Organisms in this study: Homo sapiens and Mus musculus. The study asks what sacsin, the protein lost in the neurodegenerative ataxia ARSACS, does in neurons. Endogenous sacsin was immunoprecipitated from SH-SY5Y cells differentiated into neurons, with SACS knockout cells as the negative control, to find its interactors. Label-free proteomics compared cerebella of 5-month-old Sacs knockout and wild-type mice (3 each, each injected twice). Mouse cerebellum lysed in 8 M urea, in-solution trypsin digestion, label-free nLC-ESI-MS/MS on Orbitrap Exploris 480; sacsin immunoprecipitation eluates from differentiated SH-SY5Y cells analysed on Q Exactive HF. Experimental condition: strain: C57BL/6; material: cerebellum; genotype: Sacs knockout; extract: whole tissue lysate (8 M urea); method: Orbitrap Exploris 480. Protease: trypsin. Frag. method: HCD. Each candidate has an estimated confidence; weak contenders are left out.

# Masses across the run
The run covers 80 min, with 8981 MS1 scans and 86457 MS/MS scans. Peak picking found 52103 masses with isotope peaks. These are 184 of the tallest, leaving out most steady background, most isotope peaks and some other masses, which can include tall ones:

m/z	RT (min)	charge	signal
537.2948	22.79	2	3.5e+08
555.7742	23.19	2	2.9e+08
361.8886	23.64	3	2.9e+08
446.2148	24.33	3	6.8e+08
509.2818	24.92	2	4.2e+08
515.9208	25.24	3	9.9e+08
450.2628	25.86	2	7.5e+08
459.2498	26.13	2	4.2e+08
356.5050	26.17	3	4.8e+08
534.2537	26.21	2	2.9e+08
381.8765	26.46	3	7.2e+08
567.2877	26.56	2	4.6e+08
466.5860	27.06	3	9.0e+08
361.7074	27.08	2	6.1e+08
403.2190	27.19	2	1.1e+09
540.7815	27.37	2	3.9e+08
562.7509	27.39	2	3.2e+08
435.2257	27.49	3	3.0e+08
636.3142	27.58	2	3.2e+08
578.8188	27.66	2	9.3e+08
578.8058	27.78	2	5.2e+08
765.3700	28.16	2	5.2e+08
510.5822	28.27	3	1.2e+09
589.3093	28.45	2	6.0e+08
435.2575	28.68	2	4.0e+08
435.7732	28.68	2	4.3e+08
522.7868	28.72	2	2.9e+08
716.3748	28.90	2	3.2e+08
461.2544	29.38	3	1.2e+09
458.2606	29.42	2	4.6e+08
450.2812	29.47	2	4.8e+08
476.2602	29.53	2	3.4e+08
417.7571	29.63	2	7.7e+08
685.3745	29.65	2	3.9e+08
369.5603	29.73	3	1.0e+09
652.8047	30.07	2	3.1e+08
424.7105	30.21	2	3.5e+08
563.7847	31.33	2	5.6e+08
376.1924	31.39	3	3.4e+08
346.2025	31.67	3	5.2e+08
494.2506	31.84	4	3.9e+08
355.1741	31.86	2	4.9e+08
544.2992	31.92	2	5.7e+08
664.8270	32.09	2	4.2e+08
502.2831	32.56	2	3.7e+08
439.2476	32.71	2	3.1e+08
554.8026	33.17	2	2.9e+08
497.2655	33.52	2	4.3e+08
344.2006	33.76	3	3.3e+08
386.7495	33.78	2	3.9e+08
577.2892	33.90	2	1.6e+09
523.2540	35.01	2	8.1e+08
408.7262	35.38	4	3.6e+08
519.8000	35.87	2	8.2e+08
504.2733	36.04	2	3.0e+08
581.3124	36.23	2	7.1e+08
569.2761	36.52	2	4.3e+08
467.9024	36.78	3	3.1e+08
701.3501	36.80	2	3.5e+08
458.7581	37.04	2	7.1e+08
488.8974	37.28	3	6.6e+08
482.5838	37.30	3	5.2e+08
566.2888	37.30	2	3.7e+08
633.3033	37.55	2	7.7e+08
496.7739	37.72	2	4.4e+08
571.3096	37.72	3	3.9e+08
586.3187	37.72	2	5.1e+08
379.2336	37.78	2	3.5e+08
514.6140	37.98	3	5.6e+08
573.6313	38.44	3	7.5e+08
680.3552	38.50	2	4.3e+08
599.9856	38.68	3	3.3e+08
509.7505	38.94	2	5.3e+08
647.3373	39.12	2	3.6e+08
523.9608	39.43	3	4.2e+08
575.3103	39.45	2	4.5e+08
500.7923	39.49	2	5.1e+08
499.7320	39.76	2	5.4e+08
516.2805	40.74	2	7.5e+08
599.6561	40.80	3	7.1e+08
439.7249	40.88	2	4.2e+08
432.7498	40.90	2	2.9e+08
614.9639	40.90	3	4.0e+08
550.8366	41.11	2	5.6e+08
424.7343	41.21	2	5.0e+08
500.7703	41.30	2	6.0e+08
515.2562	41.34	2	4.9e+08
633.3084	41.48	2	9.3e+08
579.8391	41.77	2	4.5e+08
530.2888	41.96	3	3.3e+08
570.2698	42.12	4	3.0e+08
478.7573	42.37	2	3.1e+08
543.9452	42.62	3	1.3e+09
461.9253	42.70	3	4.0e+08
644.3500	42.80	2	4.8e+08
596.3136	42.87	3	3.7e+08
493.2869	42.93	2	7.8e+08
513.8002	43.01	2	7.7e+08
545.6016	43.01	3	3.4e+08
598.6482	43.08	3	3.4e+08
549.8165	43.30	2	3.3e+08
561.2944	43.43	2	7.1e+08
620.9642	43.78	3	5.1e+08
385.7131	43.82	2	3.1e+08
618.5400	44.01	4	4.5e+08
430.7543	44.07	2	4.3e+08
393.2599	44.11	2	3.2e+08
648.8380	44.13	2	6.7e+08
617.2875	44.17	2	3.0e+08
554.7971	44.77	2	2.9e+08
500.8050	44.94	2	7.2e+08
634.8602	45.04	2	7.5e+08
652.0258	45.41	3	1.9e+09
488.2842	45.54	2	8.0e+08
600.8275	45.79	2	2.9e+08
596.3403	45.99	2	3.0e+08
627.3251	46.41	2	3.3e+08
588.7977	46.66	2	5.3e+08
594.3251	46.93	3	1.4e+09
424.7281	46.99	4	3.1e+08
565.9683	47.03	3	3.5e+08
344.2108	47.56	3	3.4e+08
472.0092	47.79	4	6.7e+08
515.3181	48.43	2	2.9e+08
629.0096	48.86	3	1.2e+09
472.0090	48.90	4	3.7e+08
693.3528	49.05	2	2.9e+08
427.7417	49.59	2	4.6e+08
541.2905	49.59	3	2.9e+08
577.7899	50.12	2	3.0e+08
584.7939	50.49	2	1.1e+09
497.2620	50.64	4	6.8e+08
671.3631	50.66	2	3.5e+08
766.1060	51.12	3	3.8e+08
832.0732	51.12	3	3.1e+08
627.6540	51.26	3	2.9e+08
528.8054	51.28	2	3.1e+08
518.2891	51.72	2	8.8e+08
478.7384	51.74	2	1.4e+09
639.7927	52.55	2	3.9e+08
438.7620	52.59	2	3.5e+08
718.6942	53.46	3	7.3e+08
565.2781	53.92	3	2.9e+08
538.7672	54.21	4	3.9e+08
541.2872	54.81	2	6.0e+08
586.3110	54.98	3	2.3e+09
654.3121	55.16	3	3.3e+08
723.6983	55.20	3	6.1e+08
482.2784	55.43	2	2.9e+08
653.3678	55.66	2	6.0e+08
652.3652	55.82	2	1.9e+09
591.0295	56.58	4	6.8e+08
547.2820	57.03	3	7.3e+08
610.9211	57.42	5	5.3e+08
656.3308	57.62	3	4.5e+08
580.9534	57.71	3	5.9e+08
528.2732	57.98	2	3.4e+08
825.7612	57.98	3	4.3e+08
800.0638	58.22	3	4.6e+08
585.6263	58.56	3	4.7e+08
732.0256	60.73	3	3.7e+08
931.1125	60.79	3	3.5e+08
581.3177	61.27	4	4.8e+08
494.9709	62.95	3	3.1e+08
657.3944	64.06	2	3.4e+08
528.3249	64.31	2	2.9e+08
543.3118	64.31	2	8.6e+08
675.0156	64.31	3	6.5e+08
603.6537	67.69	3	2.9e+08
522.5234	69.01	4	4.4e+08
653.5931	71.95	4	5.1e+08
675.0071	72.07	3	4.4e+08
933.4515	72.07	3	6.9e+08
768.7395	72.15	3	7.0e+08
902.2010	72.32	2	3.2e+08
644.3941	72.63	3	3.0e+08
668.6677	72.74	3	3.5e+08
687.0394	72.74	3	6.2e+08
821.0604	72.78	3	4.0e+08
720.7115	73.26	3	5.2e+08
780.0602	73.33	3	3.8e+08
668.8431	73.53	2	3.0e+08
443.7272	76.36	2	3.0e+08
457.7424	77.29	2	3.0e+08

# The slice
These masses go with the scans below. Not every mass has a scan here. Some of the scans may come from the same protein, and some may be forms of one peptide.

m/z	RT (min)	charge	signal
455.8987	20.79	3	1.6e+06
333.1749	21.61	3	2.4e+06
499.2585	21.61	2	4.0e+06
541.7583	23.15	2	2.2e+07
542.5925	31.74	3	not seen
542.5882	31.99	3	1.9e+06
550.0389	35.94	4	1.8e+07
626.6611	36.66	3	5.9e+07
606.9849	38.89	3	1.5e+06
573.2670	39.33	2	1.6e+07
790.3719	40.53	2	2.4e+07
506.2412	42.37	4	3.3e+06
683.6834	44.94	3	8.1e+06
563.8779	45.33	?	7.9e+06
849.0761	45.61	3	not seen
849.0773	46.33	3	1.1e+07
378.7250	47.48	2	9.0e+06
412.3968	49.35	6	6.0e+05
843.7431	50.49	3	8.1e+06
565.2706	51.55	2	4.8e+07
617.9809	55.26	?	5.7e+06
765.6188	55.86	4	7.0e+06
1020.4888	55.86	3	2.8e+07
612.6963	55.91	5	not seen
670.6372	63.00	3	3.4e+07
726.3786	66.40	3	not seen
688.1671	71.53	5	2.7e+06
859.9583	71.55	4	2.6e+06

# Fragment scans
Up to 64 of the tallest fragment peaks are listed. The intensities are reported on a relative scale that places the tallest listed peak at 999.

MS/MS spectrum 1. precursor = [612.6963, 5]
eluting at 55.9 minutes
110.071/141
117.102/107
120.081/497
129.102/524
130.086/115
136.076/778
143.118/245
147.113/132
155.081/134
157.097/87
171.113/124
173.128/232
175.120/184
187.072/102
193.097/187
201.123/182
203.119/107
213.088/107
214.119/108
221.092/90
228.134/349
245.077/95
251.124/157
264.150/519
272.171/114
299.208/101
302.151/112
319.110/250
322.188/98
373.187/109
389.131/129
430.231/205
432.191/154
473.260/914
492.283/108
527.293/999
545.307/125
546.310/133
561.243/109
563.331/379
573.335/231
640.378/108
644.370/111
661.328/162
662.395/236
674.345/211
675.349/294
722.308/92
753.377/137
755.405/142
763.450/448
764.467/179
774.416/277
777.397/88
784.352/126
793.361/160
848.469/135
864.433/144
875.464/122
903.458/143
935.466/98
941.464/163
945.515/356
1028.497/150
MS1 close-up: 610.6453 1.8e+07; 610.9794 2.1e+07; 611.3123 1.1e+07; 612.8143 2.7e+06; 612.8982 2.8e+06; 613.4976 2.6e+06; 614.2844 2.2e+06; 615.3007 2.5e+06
Marked peaks:
175.120  y1
272.171  y2
527.293  y5
264.150  y5++
640.378  y6
755.405  y7
941.464  y9
1028.497  y10
228.134  b2
793.361  b15++
784.352  b15-H2O++
389.131  int SGED
120.081  imm. F
136.076  imm. Y
Peptide matches:
1) VQAENDFGKGPEPDTIIGYSGEDLPSAPR, 0.90

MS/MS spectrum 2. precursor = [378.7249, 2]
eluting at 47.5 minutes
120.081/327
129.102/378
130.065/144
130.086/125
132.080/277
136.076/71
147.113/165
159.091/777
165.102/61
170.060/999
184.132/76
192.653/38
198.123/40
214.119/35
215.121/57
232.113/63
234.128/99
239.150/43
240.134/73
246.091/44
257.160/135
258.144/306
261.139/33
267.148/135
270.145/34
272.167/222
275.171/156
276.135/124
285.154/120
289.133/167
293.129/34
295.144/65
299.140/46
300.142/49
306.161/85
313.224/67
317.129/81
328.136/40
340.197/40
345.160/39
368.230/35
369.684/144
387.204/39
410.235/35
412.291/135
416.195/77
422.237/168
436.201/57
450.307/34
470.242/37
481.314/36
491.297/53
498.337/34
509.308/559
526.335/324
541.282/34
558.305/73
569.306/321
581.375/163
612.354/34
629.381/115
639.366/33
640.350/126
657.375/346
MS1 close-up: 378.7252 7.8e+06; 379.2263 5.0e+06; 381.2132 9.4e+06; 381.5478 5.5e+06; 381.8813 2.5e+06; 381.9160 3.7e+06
Marked peaks: no ion series assigned
Peptide matches: unassigned

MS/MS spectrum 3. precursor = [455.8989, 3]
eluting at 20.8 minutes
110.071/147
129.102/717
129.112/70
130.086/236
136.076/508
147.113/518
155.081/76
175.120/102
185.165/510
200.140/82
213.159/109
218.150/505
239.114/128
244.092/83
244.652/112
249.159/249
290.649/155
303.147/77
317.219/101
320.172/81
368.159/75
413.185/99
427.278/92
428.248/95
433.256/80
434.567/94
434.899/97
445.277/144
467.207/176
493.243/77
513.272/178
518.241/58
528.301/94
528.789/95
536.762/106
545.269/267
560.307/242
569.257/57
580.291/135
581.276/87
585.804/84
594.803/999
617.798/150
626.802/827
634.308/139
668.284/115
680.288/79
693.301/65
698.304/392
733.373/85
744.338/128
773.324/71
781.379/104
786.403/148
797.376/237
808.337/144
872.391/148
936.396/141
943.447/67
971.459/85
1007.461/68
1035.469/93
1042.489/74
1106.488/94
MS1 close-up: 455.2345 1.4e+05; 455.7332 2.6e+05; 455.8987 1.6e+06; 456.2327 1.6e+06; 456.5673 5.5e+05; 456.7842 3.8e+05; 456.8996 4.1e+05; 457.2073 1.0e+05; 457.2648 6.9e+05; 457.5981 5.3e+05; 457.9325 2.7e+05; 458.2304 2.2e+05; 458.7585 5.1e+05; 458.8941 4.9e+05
Marked peaks:
147.113  y1
218.150  y2
317.219  y3
445.277  y4
560.307  y5
786.403  y7
545.269  y9++
626.802  y10++
433.256  b3
580.291  b4
290.649  b4++
129.102  y1-H2O
130.086  y1-NH3
200.140  y2-H2O
428.248  y4-NH3
513.272  y9-CH4SO++
536.762  y9-NH3++
594.803  y10-CH4SO++
617.798  y10-H2O++
249.159  a2
434.567  parent-CH4SO+++
467.207  int YRM(+15.99)
569.257  int PEDQV
129.112  imm. R
136.076  imm. Y
434.899  parent-CH4SO+++ iso1
Peptide matches:
1) IYRM(+15.99)PEDQVAK, 0.99

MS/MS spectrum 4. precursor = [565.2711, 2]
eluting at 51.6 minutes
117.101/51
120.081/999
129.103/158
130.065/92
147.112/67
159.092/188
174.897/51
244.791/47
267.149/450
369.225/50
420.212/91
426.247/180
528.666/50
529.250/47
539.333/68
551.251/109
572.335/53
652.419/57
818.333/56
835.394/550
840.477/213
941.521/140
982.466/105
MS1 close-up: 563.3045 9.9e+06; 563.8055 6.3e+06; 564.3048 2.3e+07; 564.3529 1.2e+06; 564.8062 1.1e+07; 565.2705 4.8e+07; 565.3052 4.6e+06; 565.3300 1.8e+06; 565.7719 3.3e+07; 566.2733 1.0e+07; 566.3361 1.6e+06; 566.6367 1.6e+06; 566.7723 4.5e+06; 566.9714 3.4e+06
Marked peaks:
147.112  y1
420.212  y4
551.251  y5
835.394  y8
982.466  y9
129.103  y1-H2O
267.149  a2
120.081  imm. F
Peptide matches:
1) FFGNLMDASK, 0.99

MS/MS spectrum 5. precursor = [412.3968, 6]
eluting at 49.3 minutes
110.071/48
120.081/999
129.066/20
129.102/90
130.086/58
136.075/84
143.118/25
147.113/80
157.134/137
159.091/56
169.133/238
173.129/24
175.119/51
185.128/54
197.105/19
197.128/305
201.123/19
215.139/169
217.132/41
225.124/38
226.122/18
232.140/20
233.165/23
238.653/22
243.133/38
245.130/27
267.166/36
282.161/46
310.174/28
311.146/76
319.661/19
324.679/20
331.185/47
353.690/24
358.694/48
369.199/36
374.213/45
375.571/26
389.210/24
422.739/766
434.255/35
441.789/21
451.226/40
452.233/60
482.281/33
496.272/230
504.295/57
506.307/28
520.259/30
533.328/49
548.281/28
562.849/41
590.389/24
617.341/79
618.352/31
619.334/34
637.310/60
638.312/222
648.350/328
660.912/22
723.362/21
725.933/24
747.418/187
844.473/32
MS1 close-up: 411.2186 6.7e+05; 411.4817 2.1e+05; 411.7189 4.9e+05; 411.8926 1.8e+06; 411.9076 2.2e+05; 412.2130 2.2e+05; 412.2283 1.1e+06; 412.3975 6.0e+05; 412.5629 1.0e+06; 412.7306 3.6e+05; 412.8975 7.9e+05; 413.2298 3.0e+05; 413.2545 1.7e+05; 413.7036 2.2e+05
Marked peaks:
175.119  y1
232.140  y2
369.199  y3
482.281  y4
619.334  y5
310.174  y5++
353.690  y6++
389.210  y7++
243.133  b2
562.849  b9++
375.571  b9+++
660.912  b11++
225.124  b2-H2O
215.139  a2
110.071  imm. H
120.081  imm. F
Peptide matches:
1) LELRVPLRFPVEENASHLHGR, 0.99

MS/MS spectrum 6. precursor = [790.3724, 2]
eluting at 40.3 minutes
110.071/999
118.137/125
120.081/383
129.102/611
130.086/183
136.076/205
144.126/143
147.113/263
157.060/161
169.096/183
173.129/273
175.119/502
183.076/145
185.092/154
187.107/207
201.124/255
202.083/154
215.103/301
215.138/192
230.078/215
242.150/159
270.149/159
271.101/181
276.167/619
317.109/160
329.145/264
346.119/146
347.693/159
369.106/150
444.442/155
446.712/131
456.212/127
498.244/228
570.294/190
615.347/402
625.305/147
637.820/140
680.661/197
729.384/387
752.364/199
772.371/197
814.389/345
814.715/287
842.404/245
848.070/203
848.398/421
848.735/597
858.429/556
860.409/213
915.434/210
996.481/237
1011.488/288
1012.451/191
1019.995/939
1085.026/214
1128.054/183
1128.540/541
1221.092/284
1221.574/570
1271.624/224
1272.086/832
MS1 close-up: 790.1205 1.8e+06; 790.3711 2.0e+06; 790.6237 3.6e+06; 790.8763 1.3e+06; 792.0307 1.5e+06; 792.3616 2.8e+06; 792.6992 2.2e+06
Marked peaks: no ion series assigned
Peptide matches: none found

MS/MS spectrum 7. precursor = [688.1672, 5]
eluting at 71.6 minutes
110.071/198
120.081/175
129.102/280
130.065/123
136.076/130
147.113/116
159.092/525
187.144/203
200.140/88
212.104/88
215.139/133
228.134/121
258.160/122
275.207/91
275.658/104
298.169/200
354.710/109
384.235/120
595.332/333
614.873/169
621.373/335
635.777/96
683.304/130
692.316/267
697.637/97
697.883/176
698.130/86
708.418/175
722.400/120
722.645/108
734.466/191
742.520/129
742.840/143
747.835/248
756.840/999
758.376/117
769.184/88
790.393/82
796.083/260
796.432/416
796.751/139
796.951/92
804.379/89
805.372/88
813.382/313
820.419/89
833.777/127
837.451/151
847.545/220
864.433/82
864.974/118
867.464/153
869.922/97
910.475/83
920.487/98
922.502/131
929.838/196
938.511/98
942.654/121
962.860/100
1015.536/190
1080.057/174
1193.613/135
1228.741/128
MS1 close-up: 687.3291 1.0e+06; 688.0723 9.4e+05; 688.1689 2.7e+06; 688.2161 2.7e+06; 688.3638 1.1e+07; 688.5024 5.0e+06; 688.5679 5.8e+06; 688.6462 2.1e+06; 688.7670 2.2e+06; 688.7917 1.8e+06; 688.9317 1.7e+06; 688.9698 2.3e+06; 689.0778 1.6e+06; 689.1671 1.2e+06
Marked peaks:
621.373  y5
734.466  y6
847.545  y7
1228.741  y11
614.873  y11++
864.974  y15++
922.502  y16++
1015.536  y17++
1080.057  y18++
1193.613  y20++
796.083  y20+++
833.777  y21+++
867.464  y22+++
910.475  y23+++
384.235  b3
595.332  b5
298.169  b5++
708.418  b6
354.710  b6++
837.451  b7
938.511  b8
120.081  b2-NH3++
920.487  b8-H2O
187.144  int TI-CO
200.140  int NL-CO
212.104  int PN
215.139  int TI
228.134  int NL
110.071  imm. H
136.076  imm. Y
159.092  imm. W
Peptide matches:
1) VRQPNLETINLEWDHPEHPNGILIGYILR, 0.99

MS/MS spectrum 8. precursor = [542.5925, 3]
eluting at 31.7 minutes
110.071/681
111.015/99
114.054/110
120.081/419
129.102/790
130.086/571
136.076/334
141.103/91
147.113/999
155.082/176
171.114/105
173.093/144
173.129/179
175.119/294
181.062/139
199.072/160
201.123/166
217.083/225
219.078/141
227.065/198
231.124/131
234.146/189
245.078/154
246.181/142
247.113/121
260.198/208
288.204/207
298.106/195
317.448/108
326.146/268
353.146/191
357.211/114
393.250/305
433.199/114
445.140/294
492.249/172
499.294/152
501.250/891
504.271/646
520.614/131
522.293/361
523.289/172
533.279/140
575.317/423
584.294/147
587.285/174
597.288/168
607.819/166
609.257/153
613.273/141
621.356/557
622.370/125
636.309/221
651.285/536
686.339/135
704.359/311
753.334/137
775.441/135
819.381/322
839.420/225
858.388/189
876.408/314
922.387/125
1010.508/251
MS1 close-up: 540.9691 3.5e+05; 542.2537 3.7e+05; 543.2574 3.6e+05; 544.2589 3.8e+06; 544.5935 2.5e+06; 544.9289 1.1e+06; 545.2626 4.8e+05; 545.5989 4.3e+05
Marked peaks:
175.119  y1
288.204  y2
504.271  y4
575.317  y5
704.359  y6
819.381  y7
876.408  y8
651.285  b5
326.146  b5++
858.388  y8-H2O
587.285  b5-CH4SO
Peptide matches:
1) KM(+15.99)DLM(+15.99)VGDEASELR, 0.90

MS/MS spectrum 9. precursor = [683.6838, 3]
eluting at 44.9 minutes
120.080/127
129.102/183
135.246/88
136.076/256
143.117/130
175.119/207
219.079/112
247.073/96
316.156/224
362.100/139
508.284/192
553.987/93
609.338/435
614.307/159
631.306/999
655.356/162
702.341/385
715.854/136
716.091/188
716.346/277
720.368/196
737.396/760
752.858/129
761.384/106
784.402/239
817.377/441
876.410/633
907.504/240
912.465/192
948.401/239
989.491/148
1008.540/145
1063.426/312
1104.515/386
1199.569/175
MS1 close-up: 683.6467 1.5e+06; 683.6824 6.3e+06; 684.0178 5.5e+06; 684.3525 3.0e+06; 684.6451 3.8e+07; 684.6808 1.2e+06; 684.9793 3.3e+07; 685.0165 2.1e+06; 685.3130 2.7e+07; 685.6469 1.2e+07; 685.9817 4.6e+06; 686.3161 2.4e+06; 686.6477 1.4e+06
Marked peaks:
175.119  y1
508.284  y4
609.338  y5
737.396  y6
907.504  y8
1008.540  y9
655.356  b5
784.402  b6
912.465  b7
1199.569  b10
720.368  y6-NH3
136.076  imm. Y
Peptide matches:
1) LYHQLEQETGIQTGYLR, 0.99
Likely interfering peptide: KVQEEFDIDMDAPETER [z=3] - y5 631.306, y6 702.341, b6 761.384, b7 876.410, b8 989.491

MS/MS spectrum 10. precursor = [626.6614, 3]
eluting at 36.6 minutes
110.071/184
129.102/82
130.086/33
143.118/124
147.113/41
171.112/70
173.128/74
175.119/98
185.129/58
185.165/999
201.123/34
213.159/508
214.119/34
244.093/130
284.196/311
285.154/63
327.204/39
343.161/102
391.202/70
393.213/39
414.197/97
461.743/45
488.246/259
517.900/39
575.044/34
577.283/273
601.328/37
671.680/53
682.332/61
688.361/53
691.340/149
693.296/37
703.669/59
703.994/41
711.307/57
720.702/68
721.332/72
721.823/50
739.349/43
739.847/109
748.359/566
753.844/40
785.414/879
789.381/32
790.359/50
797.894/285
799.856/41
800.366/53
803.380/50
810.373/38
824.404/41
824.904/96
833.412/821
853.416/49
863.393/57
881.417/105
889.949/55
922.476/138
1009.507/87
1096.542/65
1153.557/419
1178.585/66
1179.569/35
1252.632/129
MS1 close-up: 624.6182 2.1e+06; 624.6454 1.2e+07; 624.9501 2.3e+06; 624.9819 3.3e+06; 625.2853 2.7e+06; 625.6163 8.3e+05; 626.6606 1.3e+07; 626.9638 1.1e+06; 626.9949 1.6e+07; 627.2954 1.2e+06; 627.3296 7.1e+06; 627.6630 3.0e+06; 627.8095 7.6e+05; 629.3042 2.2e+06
Marked peaks:
175.119  y1
488.246  y4
601.328  y5
688.361  y6
785.414  y7
393.213  y7++
922.476  y8
461.743  y8++
1009.507  y9
1096.542  y10
1153.557  y11
577.283  y11++
1252.632  y12
691.340  y13++
748.359  y14++
797.894  y15++
833.412  y16++
889.949  y17++
213.159  b2
284.196  b3
682.332  y13-H2O++
739.349  y14-H2O++
739.847  y14-NH3++
789.381  y15-NH3++
824.404  y16-H2O++
824.904  y16-NH3++
185.165  a2
143.118  int AV-CO
171.112  int AV
173.128  int SL-CO
185.129  int IA
201.123  int SL
214.119  int VN
244.093  int NE
285.154  int AVN
343.161  int VNE
414.197  int AVNE
110.071  imm. H
Peptide matches:
1) VIAVNEVGSSHPSLPSER, 0.99

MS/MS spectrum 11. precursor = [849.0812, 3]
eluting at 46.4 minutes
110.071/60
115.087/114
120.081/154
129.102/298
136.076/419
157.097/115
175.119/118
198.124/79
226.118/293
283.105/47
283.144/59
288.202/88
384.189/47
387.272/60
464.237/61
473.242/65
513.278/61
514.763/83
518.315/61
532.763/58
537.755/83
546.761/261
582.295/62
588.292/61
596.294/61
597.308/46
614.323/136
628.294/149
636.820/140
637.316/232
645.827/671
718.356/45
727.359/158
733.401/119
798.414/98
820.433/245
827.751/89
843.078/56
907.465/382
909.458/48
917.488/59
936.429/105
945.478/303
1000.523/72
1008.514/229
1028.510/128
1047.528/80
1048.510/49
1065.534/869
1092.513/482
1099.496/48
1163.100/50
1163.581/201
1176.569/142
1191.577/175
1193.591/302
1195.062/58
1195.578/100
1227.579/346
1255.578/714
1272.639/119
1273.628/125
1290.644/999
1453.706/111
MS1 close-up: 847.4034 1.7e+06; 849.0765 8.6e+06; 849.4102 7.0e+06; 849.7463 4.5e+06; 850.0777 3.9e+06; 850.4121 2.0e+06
Marked peaks: no ion series assigned
Peptide matches: no peptide assigned

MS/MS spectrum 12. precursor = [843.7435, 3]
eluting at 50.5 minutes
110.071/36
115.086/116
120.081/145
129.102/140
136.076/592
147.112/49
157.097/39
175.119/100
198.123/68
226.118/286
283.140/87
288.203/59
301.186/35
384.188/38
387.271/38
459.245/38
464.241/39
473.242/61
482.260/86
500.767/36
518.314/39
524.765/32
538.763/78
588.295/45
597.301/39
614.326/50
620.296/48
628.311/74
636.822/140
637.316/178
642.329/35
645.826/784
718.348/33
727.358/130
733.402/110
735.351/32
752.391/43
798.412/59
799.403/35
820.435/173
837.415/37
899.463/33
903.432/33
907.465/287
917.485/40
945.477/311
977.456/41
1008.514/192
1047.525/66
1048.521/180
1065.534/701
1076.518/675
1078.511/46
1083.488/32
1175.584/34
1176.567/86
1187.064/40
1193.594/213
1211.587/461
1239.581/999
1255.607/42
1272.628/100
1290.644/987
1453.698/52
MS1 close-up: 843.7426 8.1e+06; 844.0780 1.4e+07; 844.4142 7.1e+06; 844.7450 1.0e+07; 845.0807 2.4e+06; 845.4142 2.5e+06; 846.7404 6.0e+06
Marked peaks:
175.119  y1
288.203  y2
387.271  y3
518.314  y4
733.402  y6
820.435  y7
907.465  y8
1008.514  y9
1065.534  y10
1193.594  y11
597.301  y11++
1290.644  y12
645.826  y12++
1453.698  y13
727.358  y13++
1187.064  y21++
157.097  b2
614.326  b6
798.412  b8
945.477  b9
473.242  b9++
1076.518  b10
538.763  b10++
1239.581  b11
620.296  b11++
1047.525  y10-H2O
1175.584  y11-H2O
1176.567  y11-NH3
588.295  y11-H2O++
1272.628  y12-H2O
636.822  y12-H2O++
637.316  y12-NH3++
718.348  y13-H2O++
1078.511  y19-NH3++
464.241  b9-H2O++
129.102  a2
917.485  a9
1048.521  a10
1211.587  a11
198.123  int PQ-CO
226.118  int PQ
283.140  int PQG
384.188  int PQGT
120.081  imm. F
136.076  imm. Y
Peptide matches:
1) GVAERTPSFMYPQGTSSSQMVLR, 0.99

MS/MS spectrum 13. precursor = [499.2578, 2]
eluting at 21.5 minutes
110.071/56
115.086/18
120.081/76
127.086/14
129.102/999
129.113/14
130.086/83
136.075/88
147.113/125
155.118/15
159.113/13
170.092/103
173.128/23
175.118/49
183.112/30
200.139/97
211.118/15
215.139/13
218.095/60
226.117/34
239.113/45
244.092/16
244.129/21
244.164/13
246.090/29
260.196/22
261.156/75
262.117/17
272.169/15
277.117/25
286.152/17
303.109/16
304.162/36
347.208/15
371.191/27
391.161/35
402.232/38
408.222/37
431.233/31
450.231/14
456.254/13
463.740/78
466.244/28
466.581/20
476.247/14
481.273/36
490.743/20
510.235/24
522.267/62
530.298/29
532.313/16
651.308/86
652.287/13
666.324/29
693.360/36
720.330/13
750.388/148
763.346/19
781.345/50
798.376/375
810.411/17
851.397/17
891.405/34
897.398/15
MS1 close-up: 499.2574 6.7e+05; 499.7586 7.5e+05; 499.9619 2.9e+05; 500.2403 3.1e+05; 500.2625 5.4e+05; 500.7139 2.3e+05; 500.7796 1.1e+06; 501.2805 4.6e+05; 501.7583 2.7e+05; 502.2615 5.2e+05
Marked peaks:
147.113  y1
261.156  y2
408.222  y3
522.267  y4
651.308  y5
798.376  y6
463.740  y7++
200.139  b2
347.208  b3
476.247  b4
851.397  b7
129.102  y1-H2O
130.086  y1-NH3
244.129  y2-NH3
781.345  y6-NH3
183.112  b2-NH3
720.330  b6-NH3
490.743  parent-NH3++
391.161  int FEN
120.081  imm. F
Peptide matches:
1) AKFENFNK, 0.99

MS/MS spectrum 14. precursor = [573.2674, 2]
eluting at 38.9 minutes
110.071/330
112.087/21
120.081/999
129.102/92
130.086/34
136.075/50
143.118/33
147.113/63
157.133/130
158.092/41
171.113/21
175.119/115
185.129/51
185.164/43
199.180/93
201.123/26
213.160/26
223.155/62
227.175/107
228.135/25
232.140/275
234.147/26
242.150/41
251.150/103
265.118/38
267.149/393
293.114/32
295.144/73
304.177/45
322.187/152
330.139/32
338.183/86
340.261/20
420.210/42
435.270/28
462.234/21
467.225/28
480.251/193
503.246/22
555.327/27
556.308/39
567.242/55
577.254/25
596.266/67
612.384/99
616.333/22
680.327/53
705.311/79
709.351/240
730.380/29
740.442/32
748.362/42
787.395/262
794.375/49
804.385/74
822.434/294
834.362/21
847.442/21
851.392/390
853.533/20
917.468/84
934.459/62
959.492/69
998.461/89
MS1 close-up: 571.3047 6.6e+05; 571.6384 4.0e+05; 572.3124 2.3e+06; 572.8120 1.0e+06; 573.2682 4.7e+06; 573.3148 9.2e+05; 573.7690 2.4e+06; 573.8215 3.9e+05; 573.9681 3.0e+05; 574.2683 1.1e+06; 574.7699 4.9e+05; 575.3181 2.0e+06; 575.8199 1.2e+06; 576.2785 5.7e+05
Relative to scan 4, the neutral mass is about 15.99 Da heavier. The peaks in common include scan 4's y1 and y4. Moved by the same mass: that scan's y5 to 567.242, y8 to 851.392, y9 to 998.461.
Marked peaks:
147.113  y1
234.147  y2
420.210  y4
567.242  y5
680.327  y6
794.375  y7
851.392  y8
998.461  y9
295.144  b2
129.102  y1-H2O
130.086  y1-NH3
503.246  y5-CH4SO
616.333  y6-CH4SO
787.395  y8-CH4SO
834.362  y8-NH3
934.459  y9-CH4SO
267.149  a2
120.081  imm. F
Peptide matches:
1) FFGNLM(+15.99)DASK, 0.99
Likely interfering peptide: ALHLLEEYR [z=2] - y1 175.119, b2 185.129, b3 322.187, y2 338.183, b4 435.270, y3 467.225, y4 596.266, y5 709.351, y6 822.434, y7 959.492

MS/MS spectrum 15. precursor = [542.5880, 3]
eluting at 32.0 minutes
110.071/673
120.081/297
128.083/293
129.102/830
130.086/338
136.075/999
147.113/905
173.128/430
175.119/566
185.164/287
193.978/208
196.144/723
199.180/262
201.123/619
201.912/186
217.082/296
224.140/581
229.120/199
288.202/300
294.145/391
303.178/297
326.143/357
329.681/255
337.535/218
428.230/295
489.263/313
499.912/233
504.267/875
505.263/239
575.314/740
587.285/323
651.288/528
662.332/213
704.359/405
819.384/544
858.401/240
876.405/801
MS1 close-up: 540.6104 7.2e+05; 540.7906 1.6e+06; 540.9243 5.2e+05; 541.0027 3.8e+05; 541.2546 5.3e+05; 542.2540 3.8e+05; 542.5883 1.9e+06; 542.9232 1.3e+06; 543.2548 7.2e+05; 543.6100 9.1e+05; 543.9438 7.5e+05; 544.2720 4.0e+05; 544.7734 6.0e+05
The same precursor as scan 8 and at about the same time. Recurring here: scan 8's b5, b5++, y1, y2, y5, y6, y7 and y8.
Marked peaks:
175.119  y1
288.202  y2
575.314  y5
704.359  y6
819.384  y7
876.405  y8
651.288  b5
326.143  b5++
858.401  y8-H2O
587.285  b5-CH4SO
Peptide matches:
1) KM(+15.99)DLM(+15.99)VGDEASELR, 0.99

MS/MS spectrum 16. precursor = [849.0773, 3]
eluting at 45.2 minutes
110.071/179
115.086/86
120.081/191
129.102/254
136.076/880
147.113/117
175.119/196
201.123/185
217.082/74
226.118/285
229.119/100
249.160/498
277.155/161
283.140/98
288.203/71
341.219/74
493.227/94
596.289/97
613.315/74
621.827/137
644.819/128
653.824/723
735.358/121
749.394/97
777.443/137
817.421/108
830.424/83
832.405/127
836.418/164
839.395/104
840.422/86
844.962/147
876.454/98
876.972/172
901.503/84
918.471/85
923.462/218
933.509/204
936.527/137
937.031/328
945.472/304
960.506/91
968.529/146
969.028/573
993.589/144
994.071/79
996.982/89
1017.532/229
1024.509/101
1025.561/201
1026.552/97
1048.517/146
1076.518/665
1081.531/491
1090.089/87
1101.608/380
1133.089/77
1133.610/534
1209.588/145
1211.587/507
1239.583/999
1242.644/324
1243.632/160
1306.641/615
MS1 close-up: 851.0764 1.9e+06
Relative to scan 12, the neutral mass is about 16.00 Da heavier. Shared peaks include that scan's b9, b10, b11, y1 and y2. Shifted by that mass: scan 12's y6 to 749.394, y8 to 923.462, y9 to 1024.509, y10 to 1081.531, y11 to 1209.588.
Marked peaks:
175.119  y1
288.203  y2
749.394  y6
923.462  y8
1024.509  y9
1081.531  y10
1209.588  y11
1306.641  y12
653.824  y12++
735.358  y13++
945.472  b9
1076.518  b10
1239.583  b11
960.506  y9-CH4SO
1017.532  y10-CH4SO
596.289  y11-H2O++
1242.644  y12-CH4SO
621.827  y12-CH4SO++
644.819  y12-H2O++
129.102  a2
1211.587  a11
226.118  int PQ
283.140  int PQG
120.081  imm. F
136.076  imm. Y
Peptide matches:
1) GVAERTPSFMYPQGTSSSQM(+15.99)VLR, 0.99

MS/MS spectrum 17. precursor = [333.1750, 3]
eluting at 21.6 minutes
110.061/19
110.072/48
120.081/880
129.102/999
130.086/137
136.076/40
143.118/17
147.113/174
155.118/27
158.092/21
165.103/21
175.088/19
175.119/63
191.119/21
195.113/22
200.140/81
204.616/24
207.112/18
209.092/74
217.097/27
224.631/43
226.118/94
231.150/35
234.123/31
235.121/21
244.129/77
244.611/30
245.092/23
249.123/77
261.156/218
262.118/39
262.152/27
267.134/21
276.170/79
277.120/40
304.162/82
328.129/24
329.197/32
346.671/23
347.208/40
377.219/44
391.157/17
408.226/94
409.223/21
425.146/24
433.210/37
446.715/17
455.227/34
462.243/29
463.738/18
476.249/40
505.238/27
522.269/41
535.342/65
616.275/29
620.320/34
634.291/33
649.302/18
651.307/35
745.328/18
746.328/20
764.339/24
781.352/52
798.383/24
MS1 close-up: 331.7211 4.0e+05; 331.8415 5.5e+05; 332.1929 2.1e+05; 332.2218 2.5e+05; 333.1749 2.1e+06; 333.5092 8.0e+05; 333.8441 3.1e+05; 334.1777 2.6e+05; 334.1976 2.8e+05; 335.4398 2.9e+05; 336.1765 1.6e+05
Same neutral mass as scan 13, in a different charge state and at about the same time. Shared peaks include that scan's b4, y1, y2, y3, y4, y5, y6 and y7++.
Marked peaks:
147.113  y1
261.156  y2
408.226  y3
204.616  y3++
522.269  y4
651.307  y5
798.383  y6
463.738  y7++
200.140  b2
347.208  b3
476.249  b4
129.102  y1-H2O
130.086  y1-NH3
244.129  y2-NH3
505.238  y4-NH3
634.291  y5-NH3
781.352  y6-NH3
455.227  y7-NH3++
329.197  b3-H2O
165.103  b3-H2O++
234.123  int NF-CO
249.123  int FE-CO
262.118  int NF
276.170  int KF
277.120  int FE
120.081  imm. F
Peptide matches:
1) AKFENFNK, 0.99

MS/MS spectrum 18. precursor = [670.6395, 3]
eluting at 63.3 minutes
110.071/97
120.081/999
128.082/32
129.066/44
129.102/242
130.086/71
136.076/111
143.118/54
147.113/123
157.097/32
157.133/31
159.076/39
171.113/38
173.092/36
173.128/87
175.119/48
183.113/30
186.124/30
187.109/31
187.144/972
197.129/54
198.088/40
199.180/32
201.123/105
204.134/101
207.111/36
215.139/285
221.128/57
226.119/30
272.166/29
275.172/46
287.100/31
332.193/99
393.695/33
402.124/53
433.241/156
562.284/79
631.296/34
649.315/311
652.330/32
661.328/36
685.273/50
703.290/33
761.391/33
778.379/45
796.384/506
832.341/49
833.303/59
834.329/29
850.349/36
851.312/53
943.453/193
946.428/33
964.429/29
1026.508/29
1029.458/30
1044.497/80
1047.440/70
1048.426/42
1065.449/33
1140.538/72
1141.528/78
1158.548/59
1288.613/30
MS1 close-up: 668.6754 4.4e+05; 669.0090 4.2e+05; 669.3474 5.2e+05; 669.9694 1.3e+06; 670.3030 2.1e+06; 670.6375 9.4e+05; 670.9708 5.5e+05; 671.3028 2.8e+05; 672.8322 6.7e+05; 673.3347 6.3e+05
Marked peaks: no ion series assigned
Peptide matches: unknown

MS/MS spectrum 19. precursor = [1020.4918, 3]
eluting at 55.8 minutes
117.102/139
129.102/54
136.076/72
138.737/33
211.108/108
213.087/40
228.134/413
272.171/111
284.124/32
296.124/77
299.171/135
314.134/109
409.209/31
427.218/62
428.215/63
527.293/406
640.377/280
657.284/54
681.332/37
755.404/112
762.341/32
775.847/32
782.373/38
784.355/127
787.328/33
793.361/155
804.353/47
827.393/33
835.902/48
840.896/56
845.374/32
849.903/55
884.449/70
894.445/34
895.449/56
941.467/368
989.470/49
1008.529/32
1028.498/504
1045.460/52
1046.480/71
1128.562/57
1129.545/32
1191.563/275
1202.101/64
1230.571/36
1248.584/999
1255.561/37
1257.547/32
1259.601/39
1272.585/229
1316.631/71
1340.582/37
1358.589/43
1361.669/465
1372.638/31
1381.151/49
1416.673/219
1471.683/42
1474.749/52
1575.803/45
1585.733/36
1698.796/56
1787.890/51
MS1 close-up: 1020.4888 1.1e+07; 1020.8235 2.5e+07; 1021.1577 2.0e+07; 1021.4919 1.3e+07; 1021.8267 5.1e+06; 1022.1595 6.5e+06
The same neutral mass as scan 1, in a different charge state and at about the same time. Recurring here: that scan's b2, b15++, y2, y5, y6, y7, y9 and y10.
Marked peaks:
272.171  y2
527.293  y5
640.377  y6
755.404  y7
884.449  y8
941.467  y9
1028.498  y10
1191.563  y11
1248.584  y12
1361.669  y13
681.332  y13++
1474.749  y14
1575.803  y15
1787.890  y17
894.445  y17++
1128.562  y22++
1202.101  y23++
1259.601  y24++
1316.631  y25++
1381.151  y26++
1416.673  y27++
228.134  b2
299.171  b3
428.215  b4
657.284  b6
804.353  b7
989.470  b9
1272.585  b12
793.361  b15++
1698.796  b16
849.903  b16++
1230.571  y12-H2O
1372.638  y26-NH3++
1471.683  y28-H2O++
211.108  b2-NH3
787.328  b7-NH3
1255.561  b12-NH3
784.355  b15-H2O++
840.896  b16-H2O++
213.087  int PD
284.124  int GPE
296.124  int PDT-H2O
314.134  int PDT
427.218  int PDTI
136.076  imm. Y
Peptide matches:
1) VQAENDFGKGPEPDTIIGYSGEDLPSAPR, 0.99

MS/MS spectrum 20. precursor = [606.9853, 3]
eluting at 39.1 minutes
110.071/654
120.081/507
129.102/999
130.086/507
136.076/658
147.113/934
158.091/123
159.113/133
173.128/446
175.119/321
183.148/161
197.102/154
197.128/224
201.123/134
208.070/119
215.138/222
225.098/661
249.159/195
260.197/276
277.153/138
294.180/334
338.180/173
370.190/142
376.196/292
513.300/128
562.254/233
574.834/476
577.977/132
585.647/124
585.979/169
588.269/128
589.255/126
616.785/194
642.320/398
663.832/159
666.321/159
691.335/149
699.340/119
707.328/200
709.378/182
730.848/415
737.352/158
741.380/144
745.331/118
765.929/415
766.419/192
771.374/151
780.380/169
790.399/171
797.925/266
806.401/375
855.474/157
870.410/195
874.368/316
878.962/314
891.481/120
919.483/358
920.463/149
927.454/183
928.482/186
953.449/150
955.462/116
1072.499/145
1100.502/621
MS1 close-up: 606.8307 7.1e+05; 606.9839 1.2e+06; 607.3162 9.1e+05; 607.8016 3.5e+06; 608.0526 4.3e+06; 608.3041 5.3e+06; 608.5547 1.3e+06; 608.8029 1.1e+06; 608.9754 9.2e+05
Marked peaks:
147.113  y1
260.197  y2
741.380  y12++
797.925  y13++
577.977  y14+++
225.098  b2
338.180  b3
616.785  b10++
666.321  b11++
730.848  b12++
780.380  b13++
129.102  y1-H2O
130.086  y1-NH3
765.929  y13-CH4SO++
771.374  b13-H2O++
197.102  a2
585.647  parent-CH4SO+++
110.071  imm. H
136.076  imm. Y
585.979  parent-CH4SO+++ iso1
Peptide matches:
1) SHLM(+15.99)YAVREEVEVLK, 0.99

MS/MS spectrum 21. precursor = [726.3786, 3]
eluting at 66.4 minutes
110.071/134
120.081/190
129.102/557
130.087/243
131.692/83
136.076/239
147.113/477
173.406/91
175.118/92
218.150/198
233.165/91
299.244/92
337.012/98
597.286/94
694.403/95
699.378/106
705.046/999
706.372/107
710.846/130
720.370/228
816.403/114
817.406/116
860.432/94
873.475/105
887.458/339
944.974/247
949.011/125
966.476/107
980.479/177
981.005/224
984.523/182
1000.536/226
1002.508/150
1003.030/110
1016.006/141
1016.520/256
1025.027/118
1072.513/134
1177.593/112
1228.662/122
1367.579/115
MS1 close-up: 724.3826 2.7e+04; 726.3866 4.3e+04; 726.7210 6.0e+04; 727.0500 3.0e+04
Marked peaks:
147.113  y1
218.150  y2
1177.593  y10
816.403  y14++
887.458  b7
1000.536  b8
1228.662  b10
944.974  b15++
980.479  b16++
1016.006  b17++
129.102  y1-H2O
130.087  y1-NH3
705.046  parent-CH4SO+++
720.370  parent-H2O+++
136.076  imm. Y
Peptide matches:
1) YLRIPDEIIDM(+15.99)VREEAAK, 0.90

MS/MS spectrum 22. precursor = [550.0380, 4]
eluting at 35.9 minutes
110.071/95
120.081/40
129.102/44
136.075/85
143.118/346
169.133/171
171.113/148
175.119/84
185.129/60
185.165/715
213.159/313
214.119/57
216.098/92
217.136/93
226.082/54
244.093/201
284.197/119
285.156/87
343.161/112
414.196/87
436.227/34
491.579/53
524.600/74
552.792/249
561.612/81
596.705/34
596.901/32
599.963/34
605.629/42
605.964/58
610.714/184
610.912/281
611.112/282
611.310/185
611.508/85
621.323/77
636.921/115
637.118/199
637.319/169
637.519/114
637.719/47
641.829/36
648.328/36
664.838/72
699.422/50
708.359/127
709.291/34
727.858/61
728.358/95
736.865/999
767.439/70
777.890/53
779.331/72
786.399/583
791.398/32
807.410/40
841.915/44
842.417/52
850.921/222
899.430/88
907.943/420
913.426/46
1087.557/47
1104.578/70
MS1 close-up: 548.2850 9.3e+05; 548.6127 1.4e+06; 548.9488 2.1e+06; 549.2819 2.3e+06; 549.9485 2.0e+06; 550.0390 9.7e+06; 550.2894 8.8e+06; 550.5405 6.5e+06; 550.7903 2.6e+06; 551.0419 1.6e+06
Relative to scan 10, the neutral mass is about 319.16 Da heavier. Recurring here: that scan's b2, b3 and y1. Moved by the same mass, divided by the ion's charge: scan 10's y4 to 807.410 (y6 here), y7 to 1104.578 (y9 here), y7++ to 552.792 (y9++ here), y8++ to 621.323 (y10++ here), y11++ to 736.865 (y13++ here).
Marked peaks:
175.119  y1
807.410  y6
1104.578  y9
552.792  y9++
621.323  y10++
664.838  y11++
708.359  y12++
736.865  y13++
491.579  y13+++
786.399  y14++
524.600  y14+++
850.921  y15++
907.943  y16++
605.629  y16+++
213.159  b2
284.197  b3
1087.557  y9-NH3
727.858  y13-H2O++
728.358  y13-NH3++
777.890  y14-NH3++
841.915  y15-H2O++
899.430  y16-NH3++
185.165  a2
143.118  int AV-CO
171.113  int AV
185.129  int IA
214.119  int VN
216.098  int NE-CO
226.082  int NE-H2O
244.093  int NE
285.156  int AVN
343.161  int VNE
414.196  int AVNE
110.071  imm. H
136.075  imm. Y
605.964  y16+++ iso1
842.417  y15-H2O++ iso1
Peptide matches:
1) VIAVNEVGSSHPSLPSERYR, 0.99

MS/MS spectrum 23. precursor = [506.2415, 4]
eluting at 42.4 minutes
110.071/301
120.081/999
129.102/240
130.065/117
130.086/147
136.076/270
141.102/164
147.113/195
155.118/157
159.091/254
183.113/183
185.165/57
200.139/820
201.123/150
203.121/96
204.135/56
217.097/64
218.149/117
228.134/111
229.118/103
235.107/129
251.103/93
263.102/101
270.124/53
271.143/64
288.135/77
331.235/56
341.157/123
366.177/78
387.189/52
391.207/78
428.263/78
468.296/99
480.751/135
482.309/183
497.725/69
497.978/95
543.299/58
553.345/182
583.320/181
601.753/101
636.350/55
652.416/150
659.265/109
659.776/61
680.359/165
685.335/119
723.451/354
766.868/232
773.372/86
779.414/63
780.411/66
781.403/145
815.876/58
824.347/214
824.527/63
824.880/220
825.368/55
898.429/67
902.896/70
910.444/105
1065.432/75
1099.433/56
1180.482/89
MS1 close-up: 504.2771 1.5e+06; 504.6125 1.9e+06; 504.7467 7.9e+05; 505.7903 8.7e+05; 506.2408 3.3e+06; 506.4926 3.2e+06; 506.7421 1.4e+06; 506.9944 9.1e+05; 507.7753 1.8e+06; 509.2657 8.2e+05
Marked peaks:
147.113  y1
218.149  y2
331.235  y3
468.296  y4
583.320  y5
685.335  y11++
766.868  y12++
228.134  b2
129.102  y1-H2O
130.086  y1-NH3
201.123  y2-NH3
200.139  a2
229.118  int ID
235.107  int FD-CO
263.102  int FD
366.177  int IDH
110.071  imm. H
120.081  imm. F
136.076  imm. Y
Peptide matches:
1) NIFDYC(+57.02)RENNIDHIAK, 0.99

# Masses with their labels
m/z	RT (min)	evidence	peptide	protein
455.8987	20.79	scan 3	IYRM(+15.99)PEDQVAK	Nfasc
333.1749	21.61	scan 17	AKFENFNK	Nfasc
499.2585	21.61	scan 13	AKFENFNK	Nfasc
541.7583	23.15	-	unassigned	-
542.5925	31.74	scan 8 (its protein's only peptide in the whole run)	KM(+15.99)DLM(+15.99)VGDEASELR	ACTR2 (rests on one peptide)
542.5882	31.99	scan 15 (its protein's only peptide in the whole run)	KM(+15.99)DLM(+15.99)VGDEASELR	ACTR2 (rests on one peptide)
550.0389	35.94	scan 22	VIAVNEVGSSHPSLPSERYR	Nfasc
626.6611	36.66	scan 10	VIAVNEVGSSHPSLPSER	Nfasc
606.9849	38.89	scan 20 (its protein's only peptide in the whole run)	SHLM(+15.99)YAVREEVEVLK	Tsc22d1 (or a close relative) (rests on one peptide)
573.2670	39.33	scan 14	FFGNLM(+15.99)DASK	Pgm1
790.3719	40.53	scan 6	unassigned	-
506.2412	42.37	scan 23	NIFDYC(+57.02)RENNIDHIAK	Acbd6
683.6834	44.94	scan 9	LYHQLEQETGIQTGYLR	Pdpr
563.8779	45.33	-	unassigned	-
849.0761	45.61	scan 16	GVAERTPSFMYPQGTSSSQM(+15.99)VLR	Nfasc
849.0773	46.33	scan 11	unassigned	-
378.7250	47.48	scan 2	unassigned	-
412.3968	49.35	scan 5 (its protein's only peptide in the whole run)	LELRVPLRFPVEENASHLHGR	Ferry3 (rests on one peptide)
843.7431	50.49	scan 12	GVAERTPSFMYPQGTSSSQMVLR	Nfasc
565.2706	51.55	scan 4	FFGNLMDASK	Pgm1
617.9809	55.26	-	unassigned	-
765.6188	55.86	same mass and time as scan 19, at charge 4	VQAENDFGKGPEPDTIIGYSGEDLPSAPR	Nfasc
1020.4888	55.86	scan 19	VQAENDFGKGPEPDTIIGYSGEDLPSAPR	Nfasc
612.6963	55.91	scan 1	VQAENDFGKGPEPDTIIGYSGEDLPSAPR	Nfasc
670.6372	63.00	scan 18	unassigned	-
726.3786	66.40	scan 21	YLRIPDEIIDM(+15.99)VREEAAK	Lsm4
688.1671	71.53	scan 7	VRQPNLETINLEWDHPEHPNGILIGYILR	Nfasc
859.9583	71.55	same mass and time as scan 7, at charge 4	VRQPNLETINLEWDHPEHPNGILIGYILR	Nfasc

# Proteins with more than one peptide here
- Scans 1, 3, 7, 10, 12, 13, 16, 17, 19 and 22: 7 peptides of Neurofascin (Nfasc, Q810U3). These scans cover residues 238-260, 292-299, 524-534, 702-721, 801-829 and 833-861 of its 1240 residues.